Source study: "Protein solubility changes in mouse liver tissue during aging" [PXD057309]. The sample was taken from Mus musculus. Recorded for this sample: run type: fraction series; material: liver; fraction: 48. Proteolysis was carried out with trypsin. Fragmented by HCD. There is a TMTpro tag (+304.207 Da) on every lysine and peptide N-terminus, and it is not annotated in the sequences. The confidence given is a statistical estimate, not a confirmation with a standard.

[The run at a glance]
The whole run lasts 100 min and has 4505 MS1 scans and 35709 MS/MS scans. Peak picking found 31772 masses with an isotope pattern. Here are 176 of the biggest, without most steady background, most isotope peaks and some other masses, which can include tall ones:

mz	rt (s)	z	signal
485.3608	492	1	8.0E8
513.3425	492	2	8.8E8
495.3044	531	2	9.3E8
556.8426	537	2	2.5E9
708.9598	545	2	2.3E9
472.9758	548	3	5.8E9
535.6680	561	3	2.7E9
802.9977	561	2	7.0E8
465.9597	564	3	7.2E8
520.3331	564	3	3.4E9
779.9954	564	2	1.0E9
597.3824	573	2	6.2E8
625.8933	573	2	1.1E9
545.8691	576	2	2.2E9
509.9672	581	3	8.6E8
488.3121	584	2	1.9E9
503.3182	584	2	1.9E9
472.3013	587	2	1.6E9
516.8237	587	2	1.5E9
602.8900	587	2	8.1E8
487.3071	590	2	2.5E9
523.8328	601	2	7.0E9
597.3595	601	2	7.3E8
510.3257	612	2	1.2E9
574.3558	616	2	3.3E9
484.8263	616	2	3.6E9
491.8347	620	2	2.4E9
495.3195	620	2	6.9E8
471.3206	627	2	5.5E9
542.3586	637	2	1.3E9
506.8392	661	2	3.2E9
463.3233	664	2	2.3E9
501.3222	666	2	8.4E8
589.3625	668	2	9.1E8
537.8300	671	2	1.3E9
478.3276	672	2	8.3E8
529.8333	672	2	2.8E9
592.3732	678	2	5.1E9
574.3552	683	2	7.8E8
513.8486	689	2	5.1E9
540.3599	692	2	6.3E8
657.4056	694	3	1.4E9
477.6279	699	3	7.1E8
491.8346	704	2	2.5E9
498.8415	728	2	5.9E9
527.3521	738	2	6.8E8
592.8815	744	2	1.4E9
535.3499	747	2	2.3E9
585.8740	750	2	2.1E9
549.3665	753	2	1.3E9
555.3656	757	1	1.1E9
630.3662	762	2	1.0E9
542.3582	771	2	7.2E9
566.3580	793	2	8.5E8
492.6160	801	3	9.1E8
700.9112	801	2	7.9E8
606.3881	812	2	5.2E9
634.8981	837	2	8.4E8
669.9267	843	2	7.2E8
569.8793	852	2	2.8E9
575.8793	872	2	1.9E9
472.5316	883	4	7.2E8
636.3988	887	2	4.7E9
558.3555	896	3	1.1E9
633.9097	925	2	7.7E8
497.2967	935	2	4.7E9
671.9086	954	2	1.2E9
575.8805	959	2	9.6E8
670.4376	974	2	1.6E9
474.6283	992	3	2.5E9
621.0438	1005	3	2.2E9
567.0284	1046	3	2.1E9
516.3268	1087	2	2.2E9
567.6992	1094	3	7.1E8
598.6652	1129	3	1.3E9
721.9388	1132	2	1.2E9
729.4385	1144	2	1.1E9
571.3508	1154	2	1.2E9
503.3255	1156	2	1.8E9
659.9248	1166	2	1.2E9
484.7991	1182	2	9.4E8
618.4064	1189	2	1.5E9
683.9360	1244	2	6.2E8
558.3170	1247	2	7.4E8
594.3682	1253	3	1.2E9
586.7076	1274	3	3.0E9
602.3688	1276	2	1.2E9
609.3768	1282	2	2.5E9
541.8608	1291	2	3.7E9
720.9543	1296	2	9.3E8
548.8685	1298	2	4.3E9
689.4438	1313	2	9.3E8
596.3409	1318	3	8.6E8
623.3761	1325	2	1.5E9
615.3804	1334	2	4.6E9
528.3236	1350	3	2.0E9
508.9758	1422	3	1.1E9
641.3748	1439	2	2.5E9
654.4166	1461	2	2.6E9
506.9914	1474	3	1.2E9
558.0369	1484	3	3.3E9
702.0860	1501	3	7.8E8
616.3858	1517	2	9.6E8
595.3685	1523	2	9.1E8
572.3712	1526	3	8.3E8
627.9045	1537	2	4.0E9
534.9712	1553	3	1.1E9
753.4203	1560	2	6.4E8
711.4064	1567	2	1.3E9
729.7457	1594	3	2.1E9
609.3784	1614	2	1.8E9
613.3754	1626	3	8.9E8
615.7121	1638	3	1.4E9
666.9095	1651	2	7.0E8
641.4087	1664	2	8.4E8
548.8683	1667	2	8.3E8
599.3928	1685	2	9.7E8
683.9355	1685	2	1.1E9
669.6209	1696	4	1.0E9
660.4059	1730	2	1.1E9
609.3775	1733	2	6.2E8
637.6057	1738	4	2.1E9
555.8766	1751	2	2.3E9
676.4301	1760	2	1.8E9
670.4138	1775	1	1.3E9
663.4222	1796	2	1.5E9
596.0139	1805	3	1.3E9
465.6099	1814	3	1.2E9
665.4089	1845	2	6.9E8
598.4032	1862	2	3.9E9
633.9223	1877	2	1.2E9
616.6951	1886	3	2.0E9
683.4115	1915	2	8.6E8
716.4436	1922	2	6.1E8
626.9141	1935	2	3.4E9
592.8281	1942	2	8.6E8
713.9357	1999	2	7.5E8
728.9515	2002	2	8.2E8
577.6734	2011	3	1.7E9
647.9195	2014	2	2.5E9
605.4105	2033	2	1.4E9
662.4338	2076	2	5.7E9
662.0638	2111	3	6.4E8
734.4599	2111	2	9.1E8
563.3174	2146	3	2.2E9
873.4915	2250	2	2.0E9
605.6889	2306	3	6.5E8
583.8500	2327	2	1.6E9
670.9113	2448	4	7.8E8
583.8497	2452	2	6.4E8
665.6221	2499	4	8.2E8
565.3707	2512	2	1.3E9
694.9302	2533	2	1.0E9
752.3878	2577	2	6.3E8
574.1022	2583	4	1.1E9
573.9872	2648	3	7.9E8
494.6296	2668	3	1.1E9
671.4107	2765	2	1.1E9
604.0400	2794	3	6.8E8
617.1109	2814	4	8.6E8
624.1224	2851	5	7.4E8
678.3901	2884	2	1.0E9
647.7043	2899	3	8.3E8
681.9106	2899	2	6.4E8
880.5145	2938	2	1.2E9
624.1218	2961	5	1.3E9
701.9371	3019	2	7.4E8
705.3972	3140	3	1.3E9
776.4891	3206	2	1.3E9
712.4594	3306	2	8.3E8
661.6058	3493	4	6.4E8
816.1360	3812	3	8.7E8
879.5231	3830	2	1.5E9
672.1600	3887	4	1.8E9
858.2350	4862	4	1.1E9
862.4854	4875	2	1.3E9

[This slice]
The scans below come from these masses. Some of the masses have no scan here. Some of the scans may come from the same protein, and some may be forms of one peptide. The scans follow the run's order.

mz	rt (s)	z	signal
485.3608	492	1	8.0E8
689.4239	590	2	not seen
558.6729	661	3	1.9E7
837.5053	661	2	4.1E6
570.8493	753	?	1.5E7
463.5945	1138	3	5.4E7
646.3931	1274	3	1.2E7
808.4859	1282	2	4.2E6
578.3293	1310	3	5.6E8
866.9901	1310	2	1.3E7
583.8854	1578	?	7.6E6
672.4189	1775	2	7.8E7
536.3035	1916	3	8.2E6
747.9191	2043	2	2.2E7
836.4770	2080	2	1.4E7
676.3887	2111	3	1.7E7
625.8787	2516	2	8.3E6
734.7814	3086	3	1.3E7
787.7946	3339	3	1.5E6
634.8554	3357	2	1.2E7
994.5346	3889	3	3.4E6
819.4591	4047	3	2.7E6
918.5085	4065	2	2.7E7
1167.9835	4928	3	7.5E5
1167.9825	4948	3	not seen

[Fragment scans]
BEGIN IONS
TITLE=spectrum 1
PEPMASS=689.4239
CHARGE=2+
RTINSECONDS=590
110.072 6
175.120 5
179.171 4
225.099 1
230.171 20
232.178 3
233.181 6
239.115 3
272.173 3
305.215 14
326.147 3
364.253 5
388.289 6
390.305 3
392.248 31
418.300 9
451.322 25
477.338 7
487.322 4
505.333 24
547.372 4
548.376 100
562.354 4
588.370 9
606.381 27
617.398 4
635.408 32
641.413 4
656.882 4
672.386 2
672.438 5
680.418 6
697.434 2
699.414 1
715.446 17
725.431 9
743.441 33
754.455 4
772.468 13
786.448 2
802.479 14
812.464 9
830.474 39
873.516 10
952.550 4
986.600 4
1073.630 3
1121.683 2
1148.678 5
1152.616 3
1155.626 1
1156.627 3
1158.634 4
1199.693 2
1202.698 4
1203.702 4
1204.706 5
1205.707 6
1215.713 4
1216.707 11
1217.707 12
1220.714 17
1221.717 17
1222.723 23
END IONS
Candidates:
  SITHSPK (0.99)
Source protein: Phytanoyl-CoA dioxygenase domain-containing protein 1 (Phyhd1, Q9DB26)
Marked peaks:
imm. H 110.072
int. HS 225.099
int. TH 239.115
whole tag 305.215
int. THS 326.147
a1 364.253
b1 392.248
y1 451.322
a2 477.338
b2-H2O 487.322
b2 505.333
y2 548.376
b3-H2O 588.370
b3 606.381
y3-H2O 617.398
y3 635.408
precursor-H2O 2+ 680.418
a4 715.446
b4-H2O 725.431
b4 743.441
y4-H2O 754.455
y4 772.468
a5 802.479
b5-H2O 812.464
b5 830.474
y5 873.516
y6 986.600

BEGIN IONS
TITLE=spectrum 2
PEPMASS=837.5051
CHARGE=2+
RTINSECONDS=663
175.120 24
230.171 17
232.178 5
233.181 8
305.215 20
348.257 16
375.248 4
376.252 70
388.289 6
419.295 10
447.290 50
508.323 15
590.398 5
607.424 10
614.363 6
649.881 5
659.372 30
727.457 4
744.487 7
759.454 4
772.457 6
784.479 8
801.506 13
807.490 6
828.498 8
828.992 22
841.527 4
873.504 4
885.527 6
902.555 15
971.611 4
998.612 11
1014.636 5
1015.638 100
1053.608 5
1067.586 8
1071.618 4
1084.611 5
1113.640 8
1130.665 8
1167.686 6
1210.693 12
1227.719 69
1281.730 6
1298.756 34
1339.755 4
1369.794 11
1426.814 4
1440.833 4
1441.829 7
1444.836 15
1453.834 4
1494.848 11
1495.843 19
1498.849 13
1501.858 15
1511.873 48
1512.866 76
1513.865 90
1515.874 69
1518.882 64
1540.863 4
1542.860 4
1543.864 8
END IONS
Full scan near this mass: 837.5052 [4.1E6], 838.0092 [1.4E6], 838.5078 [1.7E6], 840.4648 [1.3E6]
Candidates:
  AAPDITGHKR (0.99)
Source protein: Neuroplastin (Nptn, P97300)
Marked peaks:
y1 175.120
whole tag 305.215
a1 348.257
b1 376.252
a2 419.295
b2 447.290
y6 2+ 508.323
y2-NH3 590.398
y2 607.424
y8 2+ 614.363
y9 2+ 649.881
b4 659.372
y3-NH3 727.457
y3 744.487
b5 772.457
y4-NH3 784.479
y4 801.506
precursor-H2O 2+ 828.498
precursor-NH3 2+ 828.992
b6 873.504
y5-NH3 885.527
y5 902.555
y6-NH3 998.612
y6 1015.638
b8 1067.586
y7-NH3 1113.640
y7 1130.665
y8-NH3 1210.693
y8 1227.719
y9-NH3 1281.730
y9 1298.756

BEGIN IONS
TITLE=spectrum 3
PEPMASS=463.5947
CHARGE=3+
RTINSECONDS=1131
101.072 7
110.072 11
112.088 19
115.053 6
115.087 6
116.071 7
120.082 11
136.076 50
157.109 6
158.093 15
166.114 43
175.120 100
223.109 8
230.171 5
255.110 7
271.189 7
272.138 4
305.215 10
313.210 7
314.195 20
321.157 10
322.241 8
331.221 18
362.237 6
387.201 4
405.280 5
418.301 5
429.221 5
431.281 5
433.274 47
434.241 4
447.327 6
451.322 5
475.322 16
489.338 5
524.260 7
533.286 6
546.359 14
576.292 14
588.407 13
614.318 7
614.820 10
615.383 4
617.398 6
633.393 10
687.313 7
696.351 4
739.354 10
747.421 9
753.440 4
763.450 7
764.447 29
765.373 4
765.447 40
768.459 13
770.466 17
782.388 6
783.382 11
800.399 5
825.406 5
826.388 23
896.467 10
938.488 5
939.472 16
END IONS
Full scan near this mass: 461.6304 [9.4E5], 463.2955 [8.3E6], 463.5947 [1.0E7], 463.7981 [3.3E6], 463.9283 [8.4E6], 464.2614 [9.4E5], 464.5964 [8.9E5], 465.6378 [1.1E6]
Candidates:
  QLSYFDRR (0.99)
Source protein: Tight junction protein 1 (Tjp1, P39447)
Marked peaks:
imm. Q 101.072
imm. R-NH3 112.088
imm. F 120.082
imm. Y 136.076
y1-H2O 157.109
y1-NH3 158.093
y2 2+ 166.114
y1 175.120
int. DR 272.138
whole tag 305.215
y2-H2O 313.210
y2-NH3 314.195
y2 331.221
a1 405.280
y3-NH3 429.221
b1 433.274
b2 546.359
y4-NH3 576.292
b3-H2O 615.383
b3 633.393
y5-NH3 739.354
y6-H2O 825.406
y6-NH3 826.388
y7-H2O 938.488
y7-NH3 939.472

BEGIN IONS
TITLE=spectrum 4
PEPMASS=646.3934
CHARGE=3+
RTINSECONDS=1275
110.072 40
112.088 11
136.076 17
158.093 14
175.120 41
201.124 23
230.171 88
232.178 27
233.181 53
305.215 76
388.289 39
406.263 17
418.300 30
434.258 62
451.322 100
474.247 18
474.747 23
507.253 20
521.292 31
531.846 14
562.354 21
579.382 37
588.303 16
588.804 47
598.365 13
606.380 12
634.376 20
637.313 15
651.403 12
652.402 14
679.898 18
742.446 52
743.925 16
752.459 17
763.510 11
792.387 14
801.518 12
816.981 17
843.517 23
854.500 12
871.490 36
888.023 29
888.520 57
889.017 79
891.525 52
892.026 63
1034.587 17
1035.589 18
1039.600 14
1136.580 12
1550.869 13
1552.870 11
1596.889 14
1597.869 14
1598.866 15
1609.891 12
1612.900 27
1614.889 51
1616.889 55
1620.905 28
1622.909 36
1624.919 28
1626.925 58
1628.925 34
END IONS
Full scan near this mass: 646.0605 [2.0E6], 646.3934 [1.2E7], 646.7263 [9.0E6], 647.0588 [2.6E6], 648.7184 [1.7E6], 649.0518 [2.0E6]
Candidates:
  ESLKEYQK (0.99)
Source protein: Nuclear pore complex protein Nup155 (Nup155, Q99P88)
Marked peaks:
imm. Y 136.076
whole tag 305.215
a1 406.263
b1 434.258
y1 451.322
b2 521.292
y2-NH3 562.354
y2 579.382
b5 2+ 598.365
a3 606.380
b3 634.376
y5 2+ 652.402
b6 2+ 679.898
y3 742.446
b7 2+ 743.925
y7 2+ 752.459
y4 871.490

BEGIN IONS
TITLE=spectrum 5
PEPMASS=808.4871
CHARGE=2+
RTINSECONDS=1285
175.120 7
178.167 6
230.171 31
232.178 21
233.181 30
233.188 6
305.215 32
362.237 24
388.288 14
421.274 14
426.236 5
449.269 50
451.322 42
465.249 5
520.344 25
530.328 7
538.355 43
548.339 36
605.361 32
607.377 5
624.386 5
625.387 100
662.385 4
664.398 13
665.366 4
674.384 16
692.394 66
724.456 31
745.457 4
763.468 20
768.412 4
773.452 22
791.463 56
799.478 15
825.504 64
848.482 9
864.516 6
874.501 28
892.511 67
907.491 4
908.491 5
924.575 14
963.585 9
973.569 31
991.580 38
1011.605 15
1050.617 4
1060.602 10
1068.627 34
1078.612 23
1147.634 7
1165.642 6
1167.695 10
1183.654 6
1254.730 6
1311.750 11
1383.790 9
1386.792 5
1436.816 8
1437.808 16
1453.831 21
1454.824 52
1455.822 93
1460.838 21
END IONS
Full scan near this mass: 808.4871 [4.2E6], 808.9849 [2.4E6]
Candidates:
  GSVGSVTVSSK (0.99)
Source protein: Protein EFR3 homolog A (Efr3a, Q8BG67)
Marked peaks:
whole tag 305.215
b1 362.237
a2 421.274
b2 449.269
y1 451.322
a3 520.344
b3-H2O 530.328
y2 538.355
b3 548.339
b4 605.361
y3-H2O 607.377
y3 625.387
a5 664.398
b5-H2O 674.384
b5 692.394
y4 724.456
a6 763.468
b6-H2O 773.452
b6 791.463
precursor-H2O 2+ 799.478
y5 825.504
a7 864.516
b7-H2O 874.501
b7 892.511
y6 924.575
a8 963.585
b8-H2O 973.569
b8 991.580
y7 1011.605
y8-H2O 1050.617
b9-H2O 1060.602
y8 1068.627
b9 1078.612
b10-H2O 1147.634
b10 1165.642
y9 1167.695
y10 1254.730

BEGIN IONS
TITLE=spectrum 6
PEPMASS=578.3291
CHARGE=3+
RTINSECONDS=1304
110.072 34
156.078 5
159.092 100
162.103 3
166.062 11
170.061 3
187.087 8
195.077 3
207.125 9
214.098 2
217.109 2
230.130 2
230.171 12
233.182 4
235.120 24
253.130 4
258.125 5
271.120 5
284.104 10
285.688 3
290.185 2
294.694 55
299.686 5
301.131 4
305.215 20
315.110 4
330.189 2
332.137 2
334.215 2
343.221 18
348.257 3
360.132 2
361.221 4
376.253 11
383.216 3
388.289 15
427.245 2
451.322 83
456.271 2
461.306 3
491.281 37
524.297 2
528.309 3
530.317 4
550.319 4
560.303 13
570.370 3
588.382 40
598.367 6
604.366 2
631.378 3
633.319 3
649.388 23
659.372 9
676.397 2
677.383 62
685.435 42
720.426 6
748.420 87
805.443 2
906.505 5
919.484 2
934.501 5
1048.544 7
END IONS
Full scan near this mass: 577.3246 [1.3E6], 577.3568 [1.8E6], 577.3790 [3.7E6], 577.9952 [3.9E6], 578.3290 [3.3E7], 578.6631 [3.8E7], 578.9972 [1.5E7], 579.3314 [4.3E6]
Candidates:
  ADSVAWNPHK (0.99)
Source protein: Cysteine sulfinic acid decarboxylase (Csad, Q9DBE0) (or a close relative)
Marked peaks:
imm. H 110.072
imm. W 159.092
int. PH-CO 207.125
int. AW-CO 230.130
int. PH 235.120
int. AW 258.125
y2 2+ 294.694
int. WN 301.131
whole tag 305.215
y3 2+ 343.221
a1 348.257
b1 376.253
y1 451.322
b2 491.281
a3 550.319
b3-H2O 560.303
y2-H2O 570.370
y2 588.382
b9-NH3 2+ 633.319
a4 649.388
b4-H2O 659.372
b4 677.383
y3 685.435
a5 720.426
b5 748.420
a6 906.505
b6 934.501
b7 1048.544

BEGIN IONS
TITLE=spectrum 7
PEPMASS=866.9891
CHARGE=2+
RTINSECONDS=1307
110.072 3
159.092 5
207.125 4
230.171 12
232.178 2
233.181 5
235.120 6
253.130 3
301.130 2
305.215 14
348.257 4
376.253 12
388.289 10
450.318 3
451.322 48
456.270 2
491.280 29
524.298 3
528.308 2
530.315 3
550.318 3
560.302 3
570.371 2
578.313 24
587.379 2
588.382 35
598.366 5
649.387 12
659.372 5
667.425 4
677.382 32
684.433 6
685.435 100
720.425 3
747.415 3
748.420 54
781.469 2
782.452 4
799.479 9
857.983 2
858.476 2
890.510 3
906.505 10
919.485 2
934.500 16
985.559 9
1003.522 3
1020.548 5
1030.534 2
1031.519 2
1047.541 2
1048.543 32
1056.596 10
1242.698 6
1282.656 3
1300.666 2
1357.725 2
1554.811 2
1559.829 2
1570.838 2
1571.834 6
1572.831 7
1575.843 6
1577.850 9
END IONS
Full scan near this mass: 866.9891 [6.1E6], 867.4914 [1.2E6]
Same neutral mass as scan 6, in a different charge state and at about the same time. The peaks in common include scan 6's b2, b4, b5, b6, b7, y1, y2 and y3.
Candidates:
  ADSVAWNPHK (0.99)
Source protein: Cysteine sulfinic acid decarboxylase (Csad, Q9DBE0) (or a close relative)
Marked peaks:
imm. H 110.072
imm. W 159.092
int. PH-CO 207.125
int. PH 235.120
int. WN 301.130
whole tag 305.215
a1 348.257
b1 376.253
y1 451.322
b2 491.280
a3 550.318
b3-H2O 560.302
y2-H2O 570.371
b3 578.313
y2 588.382
a4 649.387
b4-H2O 659.372
y3-H2O 667.425
b4 677.382
y3 685.435
a5 720.425
b5 748.420
y4-H2O 781.469
y4-NH3 782.452
y4 799.479
precursor-H2O 2+ 857.983
precursor-NH3 2+ 858.476
a6 906.505
b6 934.500
y5 985.559
a7 1020.548
b7-H2O 1030.534
b7-NH3 1031.519
b7 1048.543
y6 1056.596
y8 1242.698
b9 1282.656
y9 1357.725

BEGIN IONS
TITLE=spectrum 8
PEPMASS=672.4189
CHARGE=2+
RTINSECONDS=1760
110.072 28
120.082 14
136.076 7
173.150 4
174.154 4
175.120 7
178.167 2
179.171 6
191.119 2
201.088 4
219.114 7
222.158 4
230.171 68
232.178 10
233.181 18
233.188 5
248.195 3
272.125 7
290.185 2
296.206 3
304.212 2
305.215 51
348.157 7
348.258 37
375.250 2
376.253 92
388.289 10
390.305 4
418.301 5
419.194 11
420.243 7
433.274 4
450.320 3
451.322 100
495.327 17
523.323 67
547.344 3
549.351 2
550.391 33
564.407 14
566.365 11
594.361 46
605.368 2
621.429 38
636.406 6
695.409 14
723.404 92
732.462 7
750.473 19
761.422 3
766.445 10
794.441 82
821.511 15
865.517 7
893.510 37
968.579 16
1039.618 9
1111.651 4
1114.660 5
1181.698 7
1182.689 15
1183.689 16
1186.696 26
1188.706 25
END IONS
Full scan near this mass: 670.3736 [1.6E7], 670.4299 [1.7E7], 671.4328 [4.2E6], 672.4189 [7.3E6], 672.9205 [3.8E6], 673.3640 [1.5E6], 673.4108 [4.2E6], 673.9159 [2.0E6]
Candidates:
  AFAEAVK (0.99)
Source protein: Protein mono-ADP-ribosyltransferase PARP14 (Parp14, Q2EMV9)
Marked peaks:
imm. F 120.082
int. FA-CO 191.119
int. AE 201.088
int. FA 219.114
int. AEA 272.125
whole tag 305.215
int. FAE 348.157
a1 348.258
b1 376.253
int. FAEA 419.194
y1 451.322
a2 495.327
b2 523.323
y2 550.391
a3 566.365
b3 594.361
y3 621.429
a4 695.409
b4 723.404
y4-H2O 732.462
y4 750.473
a5 766.445
b5 794.441
y5 821.511
a6 865.517
b6 893.510
y6 968.579

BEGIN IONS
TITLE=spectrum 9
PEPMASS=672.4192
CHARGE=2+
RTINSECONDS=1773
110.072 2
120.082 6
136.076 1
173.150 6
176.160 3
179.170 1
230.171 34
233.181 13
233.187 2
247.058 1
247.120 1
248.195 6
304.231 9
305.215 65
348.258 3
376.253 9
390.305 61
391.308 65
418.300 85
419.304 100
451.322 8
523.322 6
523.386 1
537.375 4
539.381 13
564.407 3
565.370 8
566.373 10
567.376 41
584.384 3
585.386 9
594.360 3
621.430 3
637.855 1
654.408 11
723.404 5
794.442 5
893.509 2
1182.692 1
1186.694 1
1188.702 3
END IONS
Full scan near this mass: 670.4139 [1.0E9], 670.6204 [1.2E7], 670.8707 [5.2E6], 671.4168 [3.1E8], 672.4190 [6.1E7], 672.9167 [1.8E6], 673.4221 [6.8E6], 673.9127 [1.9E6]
Same precursor as scan 8 and at about the same time. The peaks in common include scan 8's b1, b2, b3, b4, b5, b6, y1 and y3.
Candidates:
  AFAEAVK (0.90)
Source protein: Protein mono-ADP-ribosyltransferase PARP14 (Parp14, Q2EMV9)
Marked peaks:
imm. F 120.082
whole tag 305.215
a1 348.258
b1 376.253
y1 451.322
b2 523.322
b3 594.360
y3 621.430
b4 723.404
b5 794.442
b6 893.509

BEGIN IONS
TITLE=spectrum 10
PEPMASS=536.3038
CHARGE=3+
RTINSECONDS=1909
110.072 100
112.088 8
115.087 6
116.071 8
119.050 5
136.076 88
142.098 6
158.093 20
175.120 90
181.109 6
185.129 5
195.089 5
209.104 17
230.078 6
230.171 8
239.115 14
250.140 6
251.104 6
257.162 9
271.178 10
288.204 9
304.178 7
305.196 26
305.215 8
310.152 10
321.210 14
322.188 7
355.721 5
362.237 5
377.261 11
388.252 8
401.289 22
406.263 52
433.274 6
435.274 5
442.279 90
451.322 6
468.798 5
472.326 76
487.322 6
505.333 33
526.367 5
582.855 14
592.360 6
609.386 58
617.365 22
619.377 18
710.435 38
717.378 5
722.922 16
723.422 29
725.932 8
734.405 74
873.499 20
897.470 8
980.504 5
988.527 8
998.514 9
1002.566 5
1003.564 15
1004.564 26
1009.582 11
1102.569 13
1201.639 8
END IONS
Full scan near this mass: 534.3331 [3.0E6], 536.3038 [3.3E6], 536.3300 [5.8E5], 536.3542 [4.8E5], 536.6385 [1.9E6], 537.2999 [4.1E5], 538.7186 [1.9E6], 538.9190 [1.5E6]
Candidates:
  TVNDYTHALLR (0.99)
Source protein: Hematopoietically-expressed homeobox protein Hhex (Hhex, P43120)
Marked peaks:
imm. H 110.072
imm. R-NH3 112.088
imm. Y 136.076
y1-NH3 158.093
y1 175.120
int. HA-CO 181.109
int. AL 185.129
int. HA 209.104
int. ND 230.078
int. TH 239.115
y2-NH3 271.178
y2 288.204
y5 2+ 305.196
whole tag 305.215
int. THA 310.152
int. HAL 322.188
y6 2+ 355.721
y3 401.289
b1 406.263
int. HALL 435.274
y4 472.326
b2-H2O 487.322
b2 505.333
y5-NH3 592.360
y5 609.386
b3 619.377
y6 710.435
b4-NH3 717.378
b4 734.405
y7 873.499
b5 897.470
b6-H2O 980.504
y8 988.527
b6 998.514
y9 1102.569
y10 1201.639

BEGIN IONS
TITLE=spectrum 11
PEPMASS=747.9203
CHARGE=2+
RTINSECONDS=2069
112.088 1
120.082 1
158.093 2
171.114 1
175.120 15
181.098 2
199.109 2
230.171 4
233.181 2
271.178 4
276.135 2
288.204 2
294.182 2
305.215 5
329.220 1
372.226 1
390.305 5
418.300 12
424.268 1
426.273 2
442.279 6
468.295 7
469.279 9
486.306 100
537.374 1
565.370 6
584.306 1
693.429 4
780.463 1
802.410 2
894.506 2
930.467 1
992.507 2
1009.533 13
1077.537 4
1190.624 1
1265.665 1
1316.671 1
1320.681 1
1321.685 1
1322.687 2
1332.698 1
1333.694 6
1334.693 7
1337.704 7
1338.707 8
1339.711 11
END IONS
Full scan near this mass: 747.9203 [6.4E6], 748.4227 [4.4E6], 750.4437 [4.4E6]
Candidates:
  LFQSNDPTLR (0.99)
Source protein: Coatomer subunit gamma-1 (Copg1, Q9QZE5)
Marked peaks:
imm. R-NH3 112.088
imm. F 120.082
y1-NH3 158.093
int. PT-CO 171.114
y1 175.120
int. PT-H2O 181.098
int. PT 199.109
y2-NH3 271.178
int. FQ 276.135
y2 288.204
whole tag 305.215
y3-NH3 372.226
a1 390.305
b1 418.300
y4-H2O 468.295
y4-NH3 469.279
y4 486.306
a2 537.374
b2 565.370
y5-NH3 584.306
b3 693.429
b4 780.463
y7 802.410
b5 894.506
y8 930.467
b6-NH3 992.507
b6 1009.533
y9 1077.537

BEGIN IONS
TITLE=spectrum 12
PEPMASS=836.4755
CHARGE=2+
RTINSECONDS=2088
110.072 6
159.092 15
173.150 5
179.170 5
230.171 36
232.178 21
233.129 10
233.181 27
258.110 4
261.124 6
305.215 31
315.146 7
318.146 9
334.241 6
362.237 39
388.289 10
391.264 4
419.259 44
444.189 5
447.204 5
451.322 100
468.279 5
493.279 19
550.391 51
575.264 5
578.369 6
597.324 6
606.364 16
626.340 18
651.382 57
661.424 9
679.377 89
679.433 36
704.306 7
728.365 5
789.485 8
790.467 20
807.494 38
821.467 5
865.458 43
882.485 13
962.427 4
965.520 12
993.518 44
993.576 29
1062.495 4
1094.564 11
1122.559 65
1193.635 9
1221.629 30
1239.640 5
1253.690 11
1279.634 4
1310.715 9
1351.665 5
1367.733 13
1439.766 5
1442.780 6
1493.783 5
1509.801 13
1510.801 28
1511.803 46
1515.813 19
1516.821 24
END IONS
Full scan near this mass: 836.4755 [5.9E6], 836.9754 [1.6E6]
Candidates:
  GGPYWQEVK (0.99)
Source protein: Complex I intermediate-associated protein 30, mitochondrial (Ndufaf1, Q9CWX2)
Marked peaks:
imm. W 159.092
int. PY-CO 233.129
int. QE 258.110
int. PY 261.124
whole tag 305.215
int. WQ 315.146
int. GPY 318.146
a1 334.241
b1 362.237
a2 391.264
b2 419.259
int. WQE 444.189
int. PYW 447.204
y1 451.322
y2 550.391
int. PYWQ 575.264
a4 651.382
y3-H2O 661.424
b4 679.377
y3 679.433
int. PYWQE 704.306
y4-H2O 789.485
y4-NH3 790.467
y4 807.494
b5 865.458
a6 965.520
b6 993.518
y5 993.576
a7 1094.564
b7 1122.559
a8 1193.635
b8 1221.629
y7 1253.690
y8 1310.715

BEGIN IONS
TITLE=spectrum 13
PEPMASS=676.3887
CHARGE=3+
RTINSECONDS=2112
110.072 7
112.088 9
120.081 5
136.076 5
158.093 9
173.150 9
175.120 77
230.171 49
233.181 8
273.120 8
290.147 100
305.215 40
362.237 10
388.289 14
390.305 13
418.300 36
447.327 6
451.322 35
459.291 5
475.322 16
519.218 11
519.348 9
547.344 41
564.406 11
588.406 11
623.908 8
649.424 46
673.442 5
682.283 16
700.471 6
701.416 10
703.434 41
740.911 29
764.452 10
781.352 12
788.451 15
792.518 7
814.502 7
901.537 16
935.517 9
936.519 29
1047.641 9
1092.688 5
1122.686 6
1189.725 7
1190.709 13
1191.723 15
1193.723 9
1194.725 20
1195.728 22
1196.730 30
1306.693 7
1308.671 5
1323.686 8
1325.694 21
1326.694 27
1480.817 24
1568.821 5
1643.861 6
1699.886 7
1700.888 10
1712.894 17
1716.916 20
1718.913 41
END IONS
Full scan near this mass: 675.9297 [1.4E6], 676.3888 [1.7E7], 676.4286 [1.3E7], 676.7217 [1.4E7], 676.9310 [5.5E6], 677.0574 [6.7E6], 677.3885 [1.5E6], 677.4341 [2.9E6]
Candidates:
  LEPGLKVYGGDDR (0.99)
Source protein: Hydroxyacylglutathione hydrolase, mitochondrial (Hagh, Q99KB8)
Marked peaks:
imm. R-NH3 112.088
imm. Y 136.076
y1-NH3 158.093
y1 175.120
y2-NH3 273.120
y2 290.147
whole tag 305.215
a1 390.305
b1 418.300
y5 519.218
a2 519.348
b2 547.344
b6 2+ 623.908
b7 2+ 673.442
y6 682.283
int. PGLK 700.471
b4 701.416
y11 2+ 740.911
y7 781.352
b5 814.502
y11 1480.817
Probable second peptide in the scan: GIIDPTK (2+), giving y1 451.322, b2 475.322, b3 588.406, y3 649.424, b4 703.434, y4 764.452, b6 901.537

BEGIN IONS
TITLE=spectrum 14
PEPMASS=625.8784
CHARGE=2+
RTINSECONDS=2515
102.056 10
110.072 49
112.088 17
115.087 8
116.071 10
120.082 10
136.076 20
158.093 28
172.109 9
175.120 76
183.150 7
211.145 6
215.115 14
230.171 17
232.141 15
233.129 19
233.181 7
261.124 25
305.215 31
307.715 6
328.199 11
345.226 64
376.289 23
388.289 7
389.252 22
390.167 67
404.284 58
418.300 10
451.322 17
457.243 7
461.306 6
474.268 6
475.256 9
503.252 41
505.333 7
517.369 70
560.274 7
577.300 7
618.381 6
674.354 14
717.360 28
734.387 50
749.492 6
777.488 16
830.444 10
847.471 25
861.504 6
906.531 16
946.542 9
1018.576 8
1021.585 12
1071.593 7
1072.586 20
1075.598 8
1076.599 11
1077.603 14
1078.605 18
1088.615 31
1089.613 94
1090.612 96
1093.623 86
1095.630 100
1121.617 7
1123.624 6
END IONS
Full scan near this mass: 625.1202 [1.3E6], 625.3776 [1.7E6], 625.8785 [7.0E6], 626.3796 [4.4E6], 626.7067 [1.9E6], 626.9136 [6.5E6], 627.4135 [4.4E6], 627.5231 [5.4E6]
Candidates:
  VLPYELGR (0.99)
Source protein: CCR4-NOT transcription complex subunit 6-like (Cnot6l, Q8VEG6)
Marked peaks:
imm. E 102.056
imm. R-NH3 112.088
imm. Y 136.076
y1-NH3 158.093
y1 175.120
y2-NH3 215.115
y2 232.141
whole tag 305.215
y3-NH3 328.199
y3 345.226
a1 376.289
int. PYE 390.167
b1 404.284
y4-NH3 457.243
y4 474.268
int. LPYE 503.252
b2 517.369
int. PYELG 560.274
y6-NH3 717.360
y6 734.387
a4 749.492
b4 777.488
y7-NH3 830.444
y7 847.471
b5 906.531

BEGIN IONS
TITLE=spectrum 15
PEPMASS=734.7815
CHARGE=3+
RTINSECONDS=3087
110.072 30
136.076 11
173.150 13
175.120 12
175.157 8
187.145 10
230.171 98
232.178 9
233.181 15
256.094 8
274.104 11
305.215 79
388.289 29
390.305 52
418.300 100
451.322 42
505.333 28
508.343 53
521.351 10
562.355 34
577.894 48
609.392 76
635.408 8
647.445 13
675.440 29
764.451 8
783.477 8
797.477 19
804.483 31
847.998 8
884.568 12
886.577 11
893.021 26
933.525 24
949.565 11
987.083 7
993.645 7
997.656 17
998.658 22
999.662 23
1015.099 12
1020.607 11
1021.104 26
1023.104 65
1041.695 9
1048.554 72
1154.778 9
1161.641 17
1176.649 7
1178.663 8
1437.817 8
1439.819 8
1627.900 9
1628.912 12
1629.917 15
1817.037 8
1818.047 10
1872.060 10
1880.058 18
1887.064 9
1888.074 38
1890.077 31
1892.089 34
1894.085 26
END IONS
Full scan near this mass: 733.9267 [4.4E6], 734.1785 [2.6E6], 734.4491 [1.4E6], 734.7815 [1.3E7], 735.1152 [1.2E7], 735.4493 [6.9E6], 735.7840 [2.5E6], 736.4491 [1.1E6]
Candidates:
  ISGLEEDLKTGK (0.99)
Source protein: Rho-associated protein kinase 2 (Rock2, P70336)
Marked peaks:
whole tag 305.215
a1 390.305
b1 418.300
y1 451.322
b2 505.333
y2 508.343
y4 2+ 521.351
b3 562.355
y5 2+ 577.894
y3 609.392
y6 2+ 635.408
a4 647.445
b4 675.440
y8 2+ 764.451
b9 2+ 797.477
b5 804.483
b10 2+ 847.998
y11 2+ 893.021
b6 933.525
y4 1041.695
b7 1048.554
y5 1154.778
b8 1161.641

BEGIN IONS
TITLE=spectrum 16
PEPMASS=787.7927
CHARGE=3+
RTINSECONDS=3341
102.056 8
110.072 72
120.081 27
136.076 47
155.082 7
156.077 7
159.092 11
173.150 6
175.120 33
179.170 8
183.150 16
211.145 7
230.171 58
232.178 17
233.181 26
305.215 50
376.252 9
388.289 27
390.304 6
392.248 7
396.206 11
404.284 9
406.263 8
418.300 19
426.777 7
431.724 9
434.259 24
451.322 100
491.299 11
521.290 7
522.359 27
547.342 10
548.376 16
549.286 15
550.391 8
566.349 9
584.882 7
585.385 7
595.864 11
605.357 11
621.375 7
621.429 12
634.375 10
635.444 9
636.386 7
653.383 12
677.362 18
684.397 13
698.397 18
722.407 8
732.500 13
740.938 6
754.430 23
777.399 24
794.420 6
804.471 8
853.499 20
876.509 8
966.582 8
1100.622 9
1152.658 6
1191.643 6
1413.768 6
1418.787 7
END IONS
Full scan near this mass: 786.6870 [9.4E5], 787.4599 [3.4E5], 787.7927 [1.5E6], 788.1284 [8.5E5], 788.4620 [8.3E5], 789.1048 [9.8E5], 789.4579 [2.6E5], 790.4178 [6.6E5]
Candidates:
  EDLDKWIVTSDK (0.99)
Source protein: Complex I intermediate-associated protein 30, mitochondrial (Ndufaf1, Q9CWX2)
Marked peaks:
imm. E 102.056
imm. W 159.092
whole tag 305.215
a1 406.263
b1 434.259
y1 451.322
a2 521.290
b2 549.286
y2 566.349
b5 2+ 605.357
a3 634.375
y3 653.383
b6 2+ 698.397
y4 754.430
b4 777.399
b8 2+ 804.471
y5 853.499
y6 966.582
y7 1152.658

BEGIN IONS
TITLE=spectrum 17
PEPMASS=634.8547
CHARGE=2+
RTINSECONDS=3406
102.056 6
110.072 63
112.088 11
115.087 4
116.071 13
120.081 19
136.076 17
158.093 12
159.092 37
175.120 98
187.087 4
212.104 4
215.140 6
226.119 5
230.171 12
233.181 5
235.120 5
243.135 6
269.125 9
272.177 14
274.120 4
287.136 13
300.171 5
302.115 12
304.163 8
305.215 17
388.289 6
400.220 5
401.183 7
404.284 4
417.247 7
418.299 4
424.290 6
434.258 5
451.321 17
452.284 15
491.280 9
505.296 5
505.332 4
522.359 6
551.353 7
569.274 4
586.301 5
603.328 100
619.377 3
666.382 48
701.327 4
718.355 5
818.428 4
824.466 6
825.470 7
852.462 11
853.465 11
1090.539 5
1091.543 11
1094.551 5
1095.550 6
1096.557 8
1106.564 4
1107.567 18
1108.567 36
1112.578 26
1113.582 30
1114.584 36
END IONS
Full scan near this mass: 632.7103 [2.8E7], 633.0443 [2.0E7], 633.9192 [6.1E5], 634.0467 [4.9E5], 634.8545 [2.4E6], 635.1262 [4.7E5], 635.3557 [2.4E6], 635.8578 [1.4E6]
Candidates:
  FVDWIER (0.99)
Source protein: Plasminogen (Plg, P20918)
Marked peaks:
imm. E 102.056
imm. R-NH3 112.088
imm. F 120.081
y1-NH3 158.093
imm. W 159.092
y1 175.120
int. IE-CO 215.140
int. IE 243.135
int. WI-CO 272.177
int. DW-CO 274.120
y2-NH3 287.136
int. WI 300.171
int. DW 302.115
y2 304.163
whole tag 305.215
y3-NH3 400.220
int. VDW 401.183
y3 417.247
a1 424.290
b1 452.284
b2 551.353
y4-NH3 586.301
y4 603.328
b3 666.382
y5-NH3 701.327
y5 718.355
a4 824.466
b4 852.462
b4 13C 853.465

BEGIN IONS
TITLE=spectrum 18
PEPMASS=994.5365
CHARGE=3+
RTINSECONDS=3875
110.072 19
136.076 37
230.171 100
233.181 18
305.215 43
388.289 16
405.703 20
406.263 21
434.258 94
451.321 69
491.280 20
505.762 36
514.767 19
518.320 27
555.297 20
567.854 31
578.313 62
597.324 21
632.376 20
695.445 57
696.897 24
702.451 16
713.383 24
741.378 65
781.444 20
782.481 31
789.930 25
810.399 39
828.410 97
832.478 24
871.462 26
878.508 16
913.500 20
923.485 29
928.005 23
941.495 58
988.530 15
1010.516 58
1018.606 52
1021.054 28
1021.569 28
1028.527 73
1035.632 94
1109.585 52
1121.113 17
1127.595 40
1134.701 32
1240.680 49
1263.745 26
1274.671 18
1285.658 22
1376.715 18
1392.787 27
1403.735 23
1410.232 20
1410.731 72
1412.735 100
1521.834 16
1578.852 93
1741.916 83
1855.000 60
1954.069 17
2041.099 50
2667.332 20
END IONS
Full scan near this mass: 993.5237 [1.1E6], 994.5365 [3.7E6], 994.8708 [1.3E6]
Candidates:
  EGSYSISVLYGEEEVPRSPFK (0.99)
Source protein: Filamin-A (Flna, Q8BTM8)
Marked peaks:
imm. Y 136.076
whole tag 305.215
a1 406.263
b1 434.258
y1 451.321
b2 491.280
y6 2+ 518.320
y7 2+ 567.854
b3 578.313
y8 2+ 632.376
y3 695.445
y9 2+ 696.897
a4 713.383
b4 741.378
y4 782.481
y11 2+ 789.930
b5-H2O 810.399
b5 828.410
y12 2+ 871.462
a6 913.500
b6-H2O 923.485
y13 2+ 928.005
b6 941.495
precursor-H2O 3+ 988.530
b7-H2O 1010.516
y6-NH3 1018.606
y15 2+ 1021.054
b7 1028.527
y6 1035.632
b8-H2O 1109.585
y17 2+ 1121.113
b8 1127.595
y7 1134.701
b9 1240.680
y8 1263.745
y20 2+ 1274.671
y9 1392.787
b10 1403.735
y10 1521.834
y11 1578.852
y12 1741.916
y13 1855.000
y14 1954.069
y15 2041.099

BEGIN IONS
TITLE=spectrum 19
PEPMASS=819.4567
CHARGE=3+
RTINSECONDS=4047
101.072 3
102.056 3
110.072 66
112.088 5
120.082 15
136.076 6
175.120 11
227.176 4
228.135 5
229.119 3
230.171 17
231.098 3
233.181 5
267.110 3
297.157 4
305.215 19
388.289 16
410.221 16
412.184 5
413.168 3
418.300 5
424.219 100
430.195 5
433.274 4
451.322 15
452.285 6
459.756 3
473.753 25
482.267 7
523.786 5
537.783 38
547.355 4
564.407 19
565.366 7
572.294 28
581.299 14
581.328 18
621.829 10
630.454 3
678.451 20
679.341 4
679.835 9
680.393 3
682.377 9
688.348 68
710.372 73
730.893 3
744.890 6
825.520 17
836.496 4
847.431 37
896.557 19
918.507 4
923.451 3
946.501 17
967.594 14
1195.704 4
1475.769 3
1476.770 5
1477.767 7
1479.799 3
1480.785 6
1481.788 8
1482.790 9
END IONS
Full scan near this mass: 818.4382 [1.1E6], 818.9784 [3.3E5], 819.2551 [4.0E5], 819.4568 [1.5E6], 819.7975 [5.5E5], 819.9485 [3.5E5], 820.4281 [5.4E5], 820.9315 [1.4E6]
Candidates: none found

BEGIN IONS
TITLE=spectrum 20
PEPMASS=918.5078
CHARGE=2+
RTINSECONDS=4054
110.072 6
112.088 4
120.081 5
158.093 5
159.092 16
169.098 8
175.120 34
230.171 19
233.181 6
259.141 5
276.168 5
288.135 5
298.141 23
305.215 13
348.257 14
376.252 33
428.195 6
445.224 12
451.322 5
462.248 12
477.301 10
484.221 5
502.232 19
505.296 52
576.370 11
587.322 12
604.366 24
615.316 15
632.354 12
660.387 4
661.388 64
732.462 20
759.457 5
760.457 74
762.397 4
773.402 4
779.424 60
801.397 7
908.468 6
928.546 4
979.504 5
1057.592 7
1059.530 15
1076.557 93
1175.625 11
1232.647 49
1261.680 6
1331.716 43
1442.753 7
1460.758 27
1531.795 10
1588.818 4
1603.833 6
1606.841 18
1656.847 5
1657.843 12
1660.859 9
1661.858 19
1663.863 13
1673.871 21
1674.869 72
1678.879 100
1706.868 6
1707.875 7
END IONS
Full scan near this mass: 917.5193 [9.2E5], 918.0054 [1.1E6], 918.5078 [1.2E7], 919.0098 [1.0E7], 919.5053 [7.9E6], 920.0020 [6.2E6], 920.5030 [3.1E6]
Candidates:
  AEVGVPAEFGIWTR (0.99)
Source protein: Filamin-A (Flna, Q8BTM8)
Marked peaks:
imm. R-NH3 112.088
imm. F 120.081
y1-NH3 158.093
imm. W 159.092
int. PA 169.098
y1 175.120
y2-NH3 259.141
y2 276.168
int. WT 288.135
int. PAE 298.141
whole tag 305.215
a1 348.257
b1 376.252
y3-NH3 445.224
y3 462.248
a2 477.301
int. PAEFG 502.232
b2 505.296
a3 576.370
b3 604.366
int. PAEFGI 615.316
y5 632.354
b4 661.388
a5 732.462
b5 760.457
y6-NH3 762.397
y6 779.424
y7 908.468
b7 928.546
y8 979.504
b8 1057.592
y9-NH3 1059.530
y9 1076.557
y10 1175.625
y11 1232.647
b10 1261.680
y12 1331.716
y13-H2O 1442.753
y13 1460.758

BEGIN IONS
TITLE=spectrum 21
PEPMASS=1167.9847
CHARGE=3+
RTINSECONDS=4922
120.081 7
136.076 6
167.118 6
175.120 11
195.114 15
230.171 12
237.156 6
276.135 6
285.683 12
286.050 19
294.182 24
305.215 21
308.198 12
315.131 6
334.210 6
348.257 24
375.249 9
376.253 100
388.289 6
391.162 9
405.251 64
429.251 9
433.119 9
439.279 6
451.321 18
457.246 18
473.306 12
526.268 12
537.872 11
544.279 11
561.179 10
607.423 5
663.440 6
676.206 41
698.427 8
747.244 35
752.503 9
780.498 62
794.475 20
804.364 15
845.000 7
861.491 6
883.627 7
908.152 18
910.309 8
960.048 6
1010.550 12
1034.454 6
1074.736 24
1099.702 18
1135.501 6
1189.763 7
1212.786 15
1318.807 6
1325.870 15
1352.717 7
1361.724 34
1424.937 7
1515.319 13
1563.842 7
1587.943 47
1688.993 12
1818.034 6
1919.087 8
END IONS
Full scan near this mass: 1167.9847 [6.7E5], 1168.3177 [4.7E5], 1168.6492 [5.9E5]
Candidates:
  APPPLPPVYSMETETPTAEDIQLLKR (0.90)
Source protein: Serine/threonine-protein phosphatase 2A 56 kDa regulatory subunit (Ppp2r5d, Q7TNL5)
Marked peaks:
imm. Y 136.076
int. PP-CO 167.118
y1 175.120
int. PP 195.114
int. PPV 294.182
whole tag 305.215
int. PPL 308.198
a1 348.257
b1 376.253
int. PPPL 405.251
int. PPVY 457.246
b2 473.306
y6 2+ 537.872
int. PPVYS 544.279
y2 607.423
a5 752.503
b5 780.498
y11 2+ 794.475
y12 2+ 845.000
y14 2+ 960.048
y24 3+ 1010.550
y6 1074.736
y7 1189.763
y8 1318.807
y21-H2O 2+ 1352.717
y21 2+ 1361.724
y24 2+ 1515.319
y25 2+ 1563.842
y11 1587.943
y12 1688.993
y13 1818.034
y14 1919.087

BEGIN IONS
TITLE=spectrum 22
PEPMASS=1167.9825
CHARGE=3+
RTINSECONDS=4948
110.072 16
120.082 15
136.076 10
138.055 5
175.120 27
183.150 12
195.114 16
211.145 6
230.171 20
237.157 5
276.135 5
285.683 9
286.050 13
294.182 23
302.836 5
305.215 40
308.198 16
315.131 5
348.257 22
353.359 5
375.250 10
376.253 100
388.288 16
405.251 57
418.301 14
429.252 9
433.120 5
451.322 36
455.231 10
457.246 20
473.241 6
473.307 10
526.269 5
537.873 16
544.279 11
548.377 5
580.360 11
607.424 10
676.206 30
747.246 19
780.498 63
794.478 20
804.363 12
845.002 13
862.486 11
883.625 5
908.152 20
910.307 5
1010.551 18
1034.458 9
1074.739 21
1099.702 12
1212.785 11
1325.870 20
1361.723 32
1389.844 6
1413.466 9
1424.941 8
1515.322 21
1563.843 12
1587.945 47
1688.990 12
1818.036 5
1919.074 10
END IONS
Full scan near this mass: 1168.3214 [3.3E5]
The same precursor as scan 21 and at about the same time. Recurring here: scan 21's y12, y12 2+, y13, y14, y21 2+, y24 2+, y24 3+ and y25 2+.
Candidates:
  APPPLPPVYSMETETPTAEDIQLLKR (0.90)
Source protein: Serine/threonine-protein phosphatase 2A 56 kDa regulatory subunit (Ppp2r5d, Q7TNL5)
Marked peaks:
imm. Y 136.076
y1 175.120
int. PL-CO 183.150
int. PP 195.114
int. PL 211.145
int. PPV 294.182
whole tag 305.215
int. PPL 308.198
a1 348.257
b1 376.253
int. PPPL 405.251
int. PPVY 457.246
b2 473.307
y6 2+ 537.873
int. PPVYS 544.279
y2 607.424
b5 780.498
y11 2+ 794.478
y12 2+ 845.002
y24 3+ 1010.551
y6 1074.739
y21 2+ 1361.723
y9 1389.844
y24 2+ 1515.322
y25 2+ 1563.843
y11 1587.945
y12 1688.990
y13 1818.036
y14 1919.074

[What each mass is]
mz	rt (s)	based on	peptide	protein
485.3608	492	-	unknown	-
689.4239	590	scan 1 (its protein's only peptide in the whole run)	SITHSPK	Phyhd1 (rests on one peptide)
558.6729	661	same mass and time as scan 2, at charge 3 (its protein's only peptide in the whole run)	AAPDITGHKR	Nptn (rests on one peptide)
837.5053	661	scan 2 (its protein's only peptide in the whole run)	AAPDITGHKR	Nptn (rests on one peptide)
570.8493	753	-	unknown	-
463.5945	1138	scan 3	QLSYFDRR	Tjp1
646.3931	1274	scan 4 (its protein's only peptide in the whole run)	ESLKEYQK	Nup155 (rests on one peptide)
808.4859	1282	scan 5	GSVGSVTVSSK	Efr3a
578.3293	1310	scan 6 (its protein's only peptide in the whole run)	ADSVAWNPHK	Csad (or a close relative) (rests on one peptide)
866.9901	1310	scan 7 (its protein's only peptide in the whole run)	ADSVAWNPHK	Csad (or a close relative) (rests on one peptide)
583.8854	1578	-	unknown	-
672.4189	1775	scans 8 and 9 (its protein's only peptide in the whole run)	AFAEAVK	Parp14 (rests on one peptide)
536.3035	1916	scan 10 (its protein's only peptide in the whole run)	TVNDYTHALLR	Hhex (rests on one peptide)
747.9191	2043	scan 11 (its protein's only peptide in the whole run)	LFQSNDPTLR	Copg1 (rests on one peptide)
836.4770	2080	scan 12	GGPYWQEVK	Ndufaf1
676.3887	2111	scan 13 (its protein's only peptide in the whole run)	LEPGLKVYGGDDR	Hagh (rests on one peptide)
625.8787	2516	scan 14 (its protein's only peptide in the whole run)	VLPYELGR	Cnot6l (rests on one peptide)
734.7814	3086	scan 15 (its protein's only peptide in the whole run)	ISGLEEDLKTGK	Rock2 (rests on one peptide)
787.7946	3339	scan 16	EDLDKWIVTSDK	Ndufaf1
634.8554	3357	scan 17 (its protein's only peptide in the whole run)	FVDWIER	Plg (rests on one peptide)
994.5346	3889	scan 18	EGSYSISVLYGEEEVPRSPFK	Flna
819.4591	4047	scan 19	unknown	-
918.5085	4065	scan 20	AEVGVPAEFGIWTR	Flna
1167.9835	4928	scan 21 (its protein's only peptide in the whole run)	APPPLPPVYSMETETPTAEDIQLLKR	Ppp2r5d (rests on one peptide)
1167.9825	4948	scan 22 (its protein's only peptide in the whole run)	APPPLPPVYSMETETPTAEDIQLLKR	Ppp2r5d (rests on one peptide)

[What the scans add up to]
- Scans 12 and 16: 2 peptides of Complex I intermediate-associated protein 30, mitochondrial (Ndufaf1, Q9CWX2). These scans cover residues 132-143 and 246-254 of its 328 residues.
- Scans 18 and 20: 2 peptides of Filamin-A (Flna, Q8BTM8). These scans cover residues 1516-1536 and 2251-2264 of its 2647 residues.